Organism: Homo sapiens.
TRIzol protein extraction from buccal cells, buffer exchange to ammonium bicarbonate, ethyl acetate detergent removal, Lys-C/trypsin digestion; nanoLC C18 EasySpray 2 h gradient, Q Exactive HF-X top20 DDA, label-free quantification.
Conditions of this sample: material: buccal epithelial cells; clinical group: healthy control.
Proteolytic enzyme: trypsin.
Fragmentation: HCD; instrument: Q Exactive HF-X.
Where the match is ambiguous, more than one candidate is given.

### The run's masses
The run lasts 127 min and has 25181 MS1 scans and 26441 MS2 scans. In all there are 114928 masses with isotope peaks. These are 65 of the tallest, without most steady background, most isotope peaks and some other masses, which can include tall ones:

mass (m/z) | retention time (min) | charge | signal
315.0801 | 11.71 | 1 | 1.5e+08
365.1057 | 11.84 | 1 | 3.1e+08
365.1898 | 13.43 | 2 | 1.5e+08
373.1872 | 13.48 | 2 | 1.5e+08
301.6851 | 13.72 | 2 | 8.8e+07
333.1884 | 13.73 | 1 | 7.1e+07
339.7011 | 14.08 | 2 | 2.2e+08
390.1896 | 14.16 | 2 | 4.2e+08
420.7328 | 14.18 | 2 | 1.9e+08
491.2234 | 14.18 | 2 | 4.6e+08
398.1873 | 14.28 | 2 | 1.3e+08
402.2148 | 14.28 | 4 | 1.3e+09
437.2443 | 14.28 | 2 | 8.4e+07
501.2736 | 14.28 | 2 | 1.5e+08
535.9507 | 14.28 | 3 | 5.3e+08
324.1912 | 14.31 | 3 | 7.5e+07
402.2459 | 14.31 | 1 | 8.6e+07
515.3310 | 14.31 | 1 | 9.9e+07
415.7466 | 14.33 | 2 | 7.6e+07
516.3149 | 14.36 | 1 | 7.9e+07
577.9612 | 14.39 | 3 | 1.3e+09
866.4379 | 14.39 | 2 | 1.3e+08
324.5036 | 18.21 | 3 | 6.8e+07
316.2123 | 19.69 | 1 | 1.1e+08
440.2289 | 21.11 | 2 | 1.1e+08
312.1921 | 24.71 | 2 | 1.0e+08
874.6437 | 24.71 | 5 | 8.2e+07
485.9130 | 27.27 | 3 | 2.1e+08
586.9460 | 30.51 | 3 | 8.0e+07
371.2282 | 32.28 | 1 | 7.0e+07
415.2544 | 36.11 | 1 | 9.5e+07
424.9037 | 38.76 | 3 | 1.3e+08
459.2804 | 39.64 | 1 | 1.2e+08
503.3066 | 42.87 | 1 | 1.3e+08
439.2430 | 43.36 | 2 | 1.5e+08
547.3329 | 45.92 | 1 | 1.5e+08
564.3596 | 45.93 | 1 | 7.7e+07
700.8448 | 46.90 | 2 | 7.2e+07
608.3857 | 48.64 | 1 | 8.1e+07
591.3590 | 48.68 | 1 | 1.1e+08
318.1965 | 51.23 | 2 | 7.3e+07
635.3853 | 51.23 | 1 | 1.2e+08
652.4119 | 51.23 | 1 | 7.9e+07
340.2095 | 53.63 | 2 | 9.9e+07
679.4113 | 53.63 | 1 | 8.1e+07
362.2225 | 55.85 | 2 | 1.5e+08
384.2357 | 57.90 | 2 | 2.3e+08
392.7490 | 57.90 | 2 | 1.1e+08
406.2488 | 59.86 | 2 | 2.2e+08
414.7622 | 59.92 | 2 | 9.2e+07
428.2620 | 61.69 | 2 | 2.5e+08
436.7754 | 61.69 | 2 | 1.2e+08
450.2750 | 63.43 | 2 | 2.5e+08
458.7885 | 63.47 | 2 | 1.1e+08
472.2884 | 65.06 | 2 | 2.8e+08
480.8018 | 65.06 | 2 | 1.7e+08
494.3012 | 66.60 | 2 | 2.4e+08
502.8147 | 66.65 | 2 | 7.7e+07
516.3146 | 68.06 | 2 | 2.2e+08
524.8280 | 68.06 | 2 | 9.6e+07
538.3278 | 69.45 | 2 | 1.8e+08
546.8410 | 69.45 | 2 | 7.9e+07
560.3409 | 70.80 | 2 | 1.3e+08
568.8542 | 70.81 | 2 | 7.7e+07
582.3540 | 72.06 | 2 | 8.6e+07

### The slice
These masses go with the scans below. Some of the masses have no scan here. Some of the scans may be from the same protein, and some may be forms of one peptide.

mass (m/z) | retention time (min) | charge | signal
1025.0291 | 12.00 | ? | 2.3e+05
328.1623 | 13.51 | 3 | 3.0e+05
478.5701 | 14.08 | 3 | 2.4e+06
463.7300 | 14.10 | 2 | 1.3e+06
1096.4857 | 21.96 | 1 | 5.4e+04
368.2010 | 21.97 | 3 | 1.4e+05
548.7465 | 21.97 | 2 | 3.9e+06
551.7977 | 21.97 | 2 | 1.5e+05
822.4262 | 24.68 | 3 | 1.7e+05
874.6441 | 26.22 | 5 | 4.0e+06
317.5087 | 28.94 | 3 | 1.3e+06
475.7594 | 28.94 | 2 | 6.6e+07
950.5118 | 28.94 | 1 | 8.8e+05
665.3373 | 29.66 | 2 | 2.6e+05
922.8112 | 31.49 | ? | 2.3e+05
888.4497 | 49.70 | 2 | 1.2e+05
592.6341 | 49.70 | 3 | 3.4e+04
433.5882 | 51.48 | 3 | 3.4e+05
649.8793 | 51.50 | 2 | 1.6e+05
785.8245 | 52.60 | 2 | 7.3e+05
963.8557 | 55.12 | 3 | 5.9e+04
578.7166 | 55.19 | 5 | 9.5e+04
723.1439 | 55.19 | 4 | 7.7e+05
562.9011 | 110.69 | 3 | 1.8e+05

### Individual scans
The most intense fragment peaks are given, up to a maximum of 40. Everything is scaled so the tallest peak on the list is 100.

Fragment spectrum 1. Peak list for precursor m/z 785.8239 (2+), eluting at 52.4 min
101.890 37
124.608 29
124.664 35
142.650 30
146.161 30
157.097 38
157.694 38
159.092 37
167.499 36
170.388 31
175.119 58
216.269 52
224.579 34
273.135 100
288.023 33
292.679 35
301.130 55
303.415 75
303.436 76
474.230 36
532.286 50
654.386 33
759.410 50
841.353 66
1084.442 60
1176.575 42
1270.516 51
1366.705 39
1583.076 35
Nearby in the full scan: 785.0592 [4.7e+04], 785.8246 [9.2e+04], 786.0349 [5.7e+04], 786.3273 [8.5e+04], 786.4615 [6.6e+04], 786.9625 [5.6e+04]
Interpretation: NWGEGWGFM[+31.9898]PSDR 0.40
From: Alpha-amylase 1A (AMY1A, P0DUB6) (or a close relative), if the peptide is right
Peak identities: [(273.14, "a2"), (841.35, "y7"), (175.12, "y1"), (301.13, "b2"), (1270.52, "y11"), (159.09, "imm W"), (474.23, "y4")]

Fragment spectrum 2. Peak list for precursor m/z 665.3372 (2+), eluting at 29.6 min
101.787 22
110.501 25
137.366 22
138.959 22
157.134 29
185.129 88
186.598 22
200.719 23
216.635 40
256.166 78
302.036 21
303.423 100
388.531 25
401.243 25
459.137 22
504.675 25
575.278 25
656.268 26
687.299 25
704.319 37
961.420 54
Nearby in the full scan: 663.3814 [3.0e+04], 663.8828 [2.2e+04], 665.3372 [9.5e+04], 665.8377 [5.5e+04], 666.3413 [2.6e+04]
Interpretation: LAALEQEEAEAR 0.90
From: Periplakin (PPL, O60437)
Peak identities: [(185.13, "b2"), (256.17, "b3"), (961.42, "y8"), (704.32, "y6"), (157.13, "a2"), (687.30, "y6-NH3"), (575.28, "y5")]

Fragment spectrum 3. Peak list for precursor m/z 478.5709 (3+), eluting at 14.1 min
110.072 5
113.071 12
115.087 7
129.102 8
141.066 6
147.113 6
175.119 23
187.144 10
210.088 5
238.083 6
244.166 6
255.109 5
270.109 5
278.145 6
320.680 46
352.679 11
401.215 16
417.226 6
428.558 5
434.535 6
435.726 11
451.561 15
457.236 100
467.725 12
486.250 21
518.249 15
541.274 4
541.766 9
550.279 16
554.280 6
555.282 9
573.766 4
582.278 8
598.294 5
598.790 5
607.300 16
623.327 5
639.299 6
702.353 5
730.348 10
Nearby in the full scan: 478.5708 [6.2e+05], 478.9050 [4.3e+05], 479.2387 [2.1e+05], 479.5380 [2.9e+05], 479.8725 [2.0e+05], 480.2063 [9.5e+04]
Interpretation: RNQTTEM[+15.9949]RPER 0.99
From: Cornulin (CRNN, Q9UBG3)
Peak identities: [(457.24, "prec-CH4SO 3+"), (320.68, "y5-CH4SO 2+"), (175.12, "y1"), (486.25, "y8-CH4SO 2+"), (401.22, "y3"), (550.28, "y9-CH4SO 2+"), (607.30, "y10-CH4SO 2+"), (518.25, "y8 2+"), (467.73, "y7 2+"), (352.68, "y5 2+"), (435.73, "y7-CH4SO 2+"), (730.35, "b6"), (582.28, "y9 2+"), (639.30, "y10 2+"), (702.35, "a6"), (573.77, "y9-NH3 2+")]

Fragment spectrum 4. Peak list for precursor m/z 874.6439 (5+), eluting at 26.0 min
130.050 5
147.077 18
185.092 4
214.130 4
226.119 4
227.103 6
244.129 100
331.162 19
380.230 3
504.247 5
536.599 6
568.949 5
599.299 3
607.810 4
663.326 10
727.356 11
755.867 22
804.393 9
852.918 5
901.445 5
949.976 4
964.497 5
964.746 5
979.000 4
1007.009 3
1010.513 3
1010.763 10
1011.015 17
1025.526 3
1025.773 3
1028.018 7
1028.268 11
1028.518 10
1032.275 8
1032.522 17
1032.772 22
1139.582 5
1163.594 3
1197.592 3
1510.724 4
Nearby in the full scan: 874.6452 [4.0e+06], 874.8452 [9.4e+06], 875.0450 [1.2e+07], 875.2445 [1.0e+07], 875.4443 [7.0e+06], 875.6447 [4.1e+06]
Interpretation: GRPQGPPQQGGHQQGPPPPPPGKPQGPPPQGGRPQGPPQGQSPQ 0.90
Peak identities: [(244.13, "y2"), (755.87, "b15 2+"), (331.16, "y3"), (147.08, "y1"), (727.36, "b14 2+"), (663.33, "b13 2+"), (804.39, "b16 2+"), (536.60, "b16 3+"), (227.10, "y2-NH3"), (504.25, "b15 3+"), (1139.58, "b23 2+"), (130.05, "y1-NH3"), (568.95, "b17 3+"), (901.45, "b18 2+"), (852.92, "b17 2+"), (226.12, "y2-H2O"), (185.09, "SP internal"), (214.13, "b2"), (1510.72, "b15"), (949.98, "b19 2+"), (599.30, "b12 2+"), (1197.59, "b12"), (380.23, "PPGK internal")]

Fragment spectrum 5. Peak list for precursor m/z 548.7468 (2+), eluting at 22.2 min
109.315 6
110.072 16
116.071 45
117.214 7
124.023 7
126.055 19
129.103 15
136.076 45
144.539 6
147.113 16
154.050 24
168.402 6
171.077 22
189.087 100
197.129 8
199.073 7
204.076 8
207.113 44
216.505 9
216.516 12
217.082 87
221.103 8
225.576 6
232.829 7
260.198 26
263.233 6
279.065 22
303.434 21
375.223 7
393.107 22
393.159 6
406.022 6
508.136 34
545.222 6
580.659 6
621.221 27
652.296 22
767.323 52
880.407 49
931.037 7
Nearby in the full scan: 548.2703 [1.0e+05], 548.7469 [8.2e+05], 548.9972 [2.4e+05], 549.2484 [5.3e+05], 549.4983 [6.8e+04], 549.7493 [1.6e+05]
Interpretation: SEIDM[+31.9898]NDIK 0.85
From: Annexin A1 (ANXA1, P04083)
Peak identities: [(189.09, "a2"), (217.08, "b2"), (767.32, "y6"), (880.41, "y7"), (508.14, "DM[+31.9898]ND internal"), (260.20, "y2"), (279.07, "DM[+31.9898] internal"), (393.11, "DM[+31.9898]N internal"), (652.30, "y5"), (147.11, "y1"), (129.10, "y1-H2O"), (375.22, "y3"), (199.07, "b2-H2O")]

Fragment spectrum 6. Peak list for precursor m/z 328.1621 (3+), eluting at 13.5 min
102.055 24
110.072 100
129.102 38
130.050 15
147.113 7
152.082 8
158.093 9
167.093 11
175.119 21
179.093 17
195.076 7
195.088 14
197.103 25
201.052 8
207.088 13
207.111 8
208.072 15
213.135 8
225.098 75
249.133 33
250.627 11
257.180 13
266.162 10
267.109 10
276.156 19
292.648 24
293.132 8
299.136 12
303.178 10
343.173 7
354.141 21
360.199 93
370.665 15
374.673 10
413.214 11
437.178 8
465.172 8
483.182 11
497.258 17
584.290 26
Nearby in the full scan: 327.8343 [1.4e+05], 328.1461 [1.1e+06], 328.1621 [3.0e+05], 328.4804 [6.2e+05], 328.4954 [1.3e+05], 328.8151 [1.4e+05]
Interpretation: unassigned

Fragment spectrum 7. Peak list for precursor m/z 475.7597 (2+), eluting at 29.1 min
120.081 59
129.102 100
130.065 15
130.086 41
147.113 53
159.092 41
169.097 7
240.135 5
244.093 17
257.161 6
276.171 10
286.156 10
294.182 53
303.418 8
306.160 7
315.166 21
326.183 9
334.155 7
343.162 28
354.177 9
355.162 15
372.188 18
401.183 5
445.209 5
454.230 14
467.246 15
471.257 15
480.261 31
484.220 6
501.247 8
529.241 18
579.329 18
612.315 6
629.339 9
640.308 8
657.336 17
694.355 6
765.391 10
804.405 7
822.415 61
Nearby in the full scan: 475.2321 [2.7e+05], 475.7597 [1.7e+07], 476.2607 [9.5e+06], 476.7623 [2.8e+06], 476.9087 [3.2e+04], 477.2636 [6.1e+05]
Interpretation: KGADVWFK 0.99
From: Protein S100-A8 (S100A8, P05109)
Peak identities: [(129.10, "y1-H2O"), (822.42, "y7"), (120.08, "imm F"), (294.18, "y2"), (147.11, "y1"), (130.09, "y1-NH3"), (159.09, "imm W"), (480.26, "y3"), (343.16, "GADV internal"), (579.33, "y4"), (372.19, "b4"), (657.34, "b6"), (244.09, "GAD internal"), (467.25, "prec-NH3 2+"), (471.26, "b5"), (355.16, "b4-NH3"), (454.23, "b5-NH3"), (286.16, "VW internal"), (765.39, "y6"), (276.17, "y2-H2O"), (354.18, "b4-H2O"), (629.34, "a6"), (640.31, "b6-NH3"), (306.16, "WF-CO internal"), (804.41, "b7"), (334.16, "WF internal"), (169.10, "b2-NH3"), (694.36, "y5"), (257.16, "b3"), (240.14, "b3-NH3"), (401.18, "DVW internal")]

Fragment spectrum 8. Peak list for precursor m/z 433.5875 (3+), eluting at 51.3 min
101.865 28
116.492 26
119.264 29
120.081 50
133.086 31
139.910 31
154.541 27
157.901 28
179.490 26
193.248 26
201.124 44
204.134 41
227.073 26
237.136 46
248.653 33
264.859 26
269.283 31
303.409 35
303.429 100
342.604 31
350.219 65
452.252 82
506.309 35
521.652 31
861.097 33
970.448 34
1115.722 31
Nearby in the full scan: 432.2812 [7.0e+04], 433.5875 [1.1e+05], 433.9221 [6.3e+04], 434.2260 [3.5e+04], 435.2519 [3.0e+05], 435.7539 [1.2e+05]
Interpretation: VHLVGIDIFTGK 0.90
From: Eukaryotic translation initiation factor 5A-1 (EIF5A, P63241) (or a close relative)
Peak identities: [(452.25, "y4"), (350.22, "b3"), (120.08, "imm F"), (237.14, "b2"), (204.13, "y2"), (506.31, "b5")]

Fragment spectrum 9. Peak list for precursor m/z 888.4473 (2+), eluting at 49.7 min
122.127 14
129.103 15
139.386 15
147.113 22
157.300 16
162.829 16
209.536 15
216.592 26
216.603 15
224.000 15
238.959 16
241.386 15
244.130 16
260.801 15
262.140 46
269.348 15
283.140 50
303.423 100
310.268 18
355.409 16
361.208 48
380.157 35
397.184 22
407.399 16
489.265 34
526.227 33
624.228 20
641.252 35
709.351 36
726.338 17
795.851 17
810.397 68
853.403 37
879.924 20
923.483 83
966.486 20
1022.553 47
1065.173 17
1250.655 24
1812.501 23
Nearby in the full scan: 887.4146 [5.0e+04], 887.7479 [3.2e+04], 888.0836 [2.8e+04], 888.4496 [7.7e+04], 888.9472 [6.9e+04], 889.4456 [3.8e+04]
Interpretation: PGQNEDLVLTGYQVDK 0.99
From: Cystatin-A (CSTA, P01040)
Peak identities: [(923.48, "y8"), (810.40, "y7"), (283.14, "b3"), (361.21, "y3"), (1022.55, "y9"), (262.14, "y2"), (853.40, "b8"), (709.35, "y6"), (641.25, "b6"), (380.16, "b4-NH3"), (489.27, "y4"), (526.23, "b5"), (1250.66, "y11"), (147.11, "y1"), (397.18, "b4"), (879.92, "prec-NH3 2+"), (966.49, "b9"), (624.23, "b6-NH3"), (244.13, "y2-H2O"), (129.10, "y1-H2O")]

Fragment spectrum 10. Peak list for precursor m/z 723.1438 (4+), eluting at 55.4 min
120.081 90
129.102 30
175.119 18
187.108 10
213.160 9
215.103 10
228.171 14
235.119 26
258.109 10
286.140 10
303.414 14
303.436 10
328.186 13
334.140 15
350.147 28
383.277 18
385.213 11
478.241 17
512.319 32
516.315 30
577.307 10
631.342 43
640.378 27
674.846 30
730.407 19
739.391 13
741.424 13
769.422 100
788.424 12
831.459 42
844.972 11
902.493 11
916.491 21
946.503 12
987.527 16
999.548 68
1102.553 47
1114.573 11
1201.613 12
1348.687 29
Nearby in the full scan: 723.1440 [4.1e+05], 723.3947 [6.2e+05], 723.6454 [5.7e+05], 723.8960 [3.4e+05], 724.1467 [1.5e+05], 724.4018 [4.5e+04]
Interpretation: RLLEQEFADVIVKPHDPATVDEVLR 0.99
From: Cornulin (CRNN, Q9UBG3)
Peak identities: [(769.42, "b6"), (120.08, "imm F"), (999.55, "y9"), (1102.55, "b9"), (631.34, "y5"), (831.46, "y7"), (512.32, "b4"), (516.32, "y4"), (674.85, "y12 2+"), (1348.69, "y12"), (350.15, "PHD internal"), (640.38, "b5"), (235.12, "PH internal"), (916.49, "b7"), (730.41, "y6"), (383.28, "b3"), (175.12, "y1"), (478.24, "KPHD internal"), (987.53, "b8"), (334.14, "FAD internal"), (228.17, "VK internal"), (328.19, "DVI internal"), (741.42, "a6"), (788.42, "y14 2+"), (1201.61, "b10"), (1114.57, "y10"), (902.49, "y8"), (385.21, "b6 2+"), (844.97, "y15 2+"), (215.10, "DV internal"), (286.14, "ADV internal"), (187.11, "DV-CO internal"), (258.11, "EQ internal"), (213.16, "VI internal")]

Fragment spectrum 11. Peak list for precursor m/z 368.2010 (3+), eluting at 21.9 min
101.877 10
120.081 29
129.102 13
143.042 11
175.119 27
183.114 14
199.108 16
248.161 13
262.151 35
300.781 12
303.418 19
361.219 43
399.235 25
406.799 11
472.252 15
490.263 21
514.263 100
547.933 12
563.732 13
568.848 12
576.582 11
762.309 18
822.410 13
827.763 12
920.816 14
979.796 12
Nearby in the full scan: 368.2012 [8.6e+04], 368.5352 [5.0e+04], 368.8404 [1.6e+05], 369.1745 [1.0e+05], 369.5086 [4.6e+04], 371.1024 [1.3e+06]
Interpretation: RELDVEVSR 0.99
From: Periplakin (PPL, O60437)
Peak identities: [(514.26, "b4"), (361.22, "y3"), (262.15, "y2"), (175.12, "y1"), (399.24, "b3"), (490.26, "y4"), (472.25, "y4-H2O")]

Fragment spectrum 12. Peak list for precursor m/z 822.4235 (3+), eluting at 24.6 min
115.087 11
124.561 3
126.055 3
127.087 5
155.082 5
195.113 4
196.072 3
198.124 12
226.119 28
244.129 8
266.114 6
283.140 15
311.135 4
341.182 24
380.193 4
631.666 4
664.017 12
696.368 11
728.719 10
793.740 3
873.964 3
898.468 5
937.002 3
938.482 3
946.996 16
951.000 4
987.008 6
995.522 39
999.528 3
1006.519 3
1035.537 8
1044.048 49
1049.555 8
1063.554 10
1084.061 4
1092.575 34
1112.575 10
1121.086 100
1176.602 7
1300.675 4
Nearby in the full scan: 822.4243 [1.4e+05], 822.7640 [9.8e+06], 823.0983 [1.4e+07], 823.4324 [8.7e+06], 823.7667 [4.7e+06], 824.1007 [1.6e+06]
Interpretation: QPPGVPHDRADRLLDLYASGER isolated at M+3 0.20; or ELPQDLEGARNMIEEHSQLKK 0.15
The fragments do not clearly separate these candidates.
From: Matrix remodeling-associated protein 8 (MXRA8, Q9BRK3), if the peptide is right
Peak identities, assuming the first: [(226.12, "b2"), (198.12, "a2"), (380.19, "b4"), (999.53, "b18-NH3 2+")]

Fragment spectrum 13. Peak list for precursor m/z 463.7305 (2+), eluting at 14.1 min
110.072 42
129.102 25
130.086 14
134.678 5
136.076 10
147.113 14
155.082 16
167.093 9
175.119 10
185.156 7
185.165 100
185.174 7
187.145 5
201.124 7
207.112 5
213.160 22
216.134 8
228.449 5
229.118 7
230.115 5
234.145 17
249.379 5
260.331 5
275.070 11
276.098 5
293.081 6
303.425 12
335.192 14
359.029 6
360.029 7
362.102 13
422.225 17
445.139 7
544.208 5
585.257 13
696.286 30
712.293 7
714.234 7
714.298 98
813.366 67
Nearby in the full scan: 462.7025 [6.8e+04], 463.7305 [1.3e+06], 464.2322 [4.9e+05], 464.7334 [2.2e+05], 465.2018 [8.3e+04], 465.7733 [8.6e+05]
Interpretation: IVEM[+31.9898]STSK 0.90
From: Eukaryotic translation initiation factor 5A-1 (EIF5A, P63241) (or a close relative)
Peak identities: [(185.17, "a2"), (714.30, "y6"), (813.37, "y7"), (696.29, "y6-H2O"), (129.10, "y1-H2O"), (213.16, "b2"), (234.15, "y2"), (422.23, "y4"), (335.19, "y3"), (130.09, "y1-NH3"), (147.11, "y1"), (585.26, "y5"), (275.07, "EM[+31.9898]-H2O internal"), (216.13, "y2-H2O"), (201.12, "VE-CO internal"), (229.12, "VE internal"), (293.08, "EM[+31.9898] internal")]

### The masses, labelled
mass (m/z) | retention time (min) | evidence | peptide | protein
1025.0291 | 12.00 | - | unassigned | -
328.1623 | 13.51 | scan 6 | unassigned | -
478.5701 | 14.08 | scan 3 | RNQTTEM[+15.9949]RPER | CRNN
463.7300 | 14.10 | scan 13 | IVEM[+31.9898]STSK | EIF5A (or a close relative)
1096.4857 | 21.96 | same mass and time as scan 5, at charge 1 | SEIDM[+31.9898]NDIK | ANXA1
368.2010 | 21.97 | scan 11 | RELDVEVSR | PPL
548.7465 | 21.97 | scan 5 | SEIDM[+31.9898]NDIK | ANXA1
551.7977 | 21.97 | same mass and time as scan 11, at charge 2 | RELDVEVSR | PPL
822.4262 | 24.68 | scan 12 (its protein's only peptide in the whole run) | QPPGVPHDRADRLLDLYASGER isolated at M+3 (only a guess) | MXRA8, if the peptide is right (rests on one peptide)
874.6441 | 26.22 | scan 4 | GRPQGPPQQGGHQQGPPPPPPGKPQGPPPQGGRPQGPPQGQSPQ | -
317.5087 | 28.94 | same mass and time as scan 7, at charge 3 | KGADVWFK | S100A8
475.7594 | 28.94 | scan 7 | KGADVWFK | S100A8
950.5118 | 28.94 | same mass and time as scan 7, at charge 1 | KGADVWFK | S100A8
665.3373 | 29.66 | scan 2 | LAALEQEEAEAR | PPL
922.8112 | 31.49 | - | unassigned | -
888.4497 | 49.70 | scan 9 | PGQNEDLVLTGYQVDK | CSTA
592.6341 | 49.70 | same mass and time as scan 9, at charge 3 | PGQNEDLVLTGYQVDK | CSTA
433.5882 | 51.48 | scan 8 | VHLVGIDIFTGK | EIF5A (or a close relative)
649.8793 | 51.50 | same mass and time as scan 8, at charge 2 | VHLVGIDIFTGK | EIF5A (or a close relative)
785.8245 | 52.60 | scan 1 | NWGEGWGFM[+31.9898]PSDR (only a guess) | AMY1A (or a close relative), if the peptide is right
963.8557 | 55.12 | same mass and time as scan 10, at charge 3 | RLLEQEFADVIVKPHDPATVDEVLR | CRNN
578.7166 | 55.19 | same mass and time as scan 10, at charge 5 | RLLEQEFADVIVKPHDPATVDEVLR | CRNN
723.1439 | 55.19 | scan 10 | RLLEQEFADVIVKPHDPATVDEVLR | CRNN
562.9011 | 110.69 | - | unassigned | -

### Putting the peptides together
- Scans 2 and 11: 2 peptides of Periplakin (PPL, O60437). These scans cover residues 1427-1438 and 1531-1539 of its 1756 residues.
- Scans 3 and 10: 2 peptides of Cornulin (CRNN, Q9UBG3). These scans cover residues 35-59 and 200-210 of its 495 residues.
- Scans 8 and 13: 2 peptides of Eukaryotic translation initiation factor 5A-1 (EIF5A, P63241). These scans cover residues 40-47 and 56-67 of its 154 residues. Each could also come from a close relative.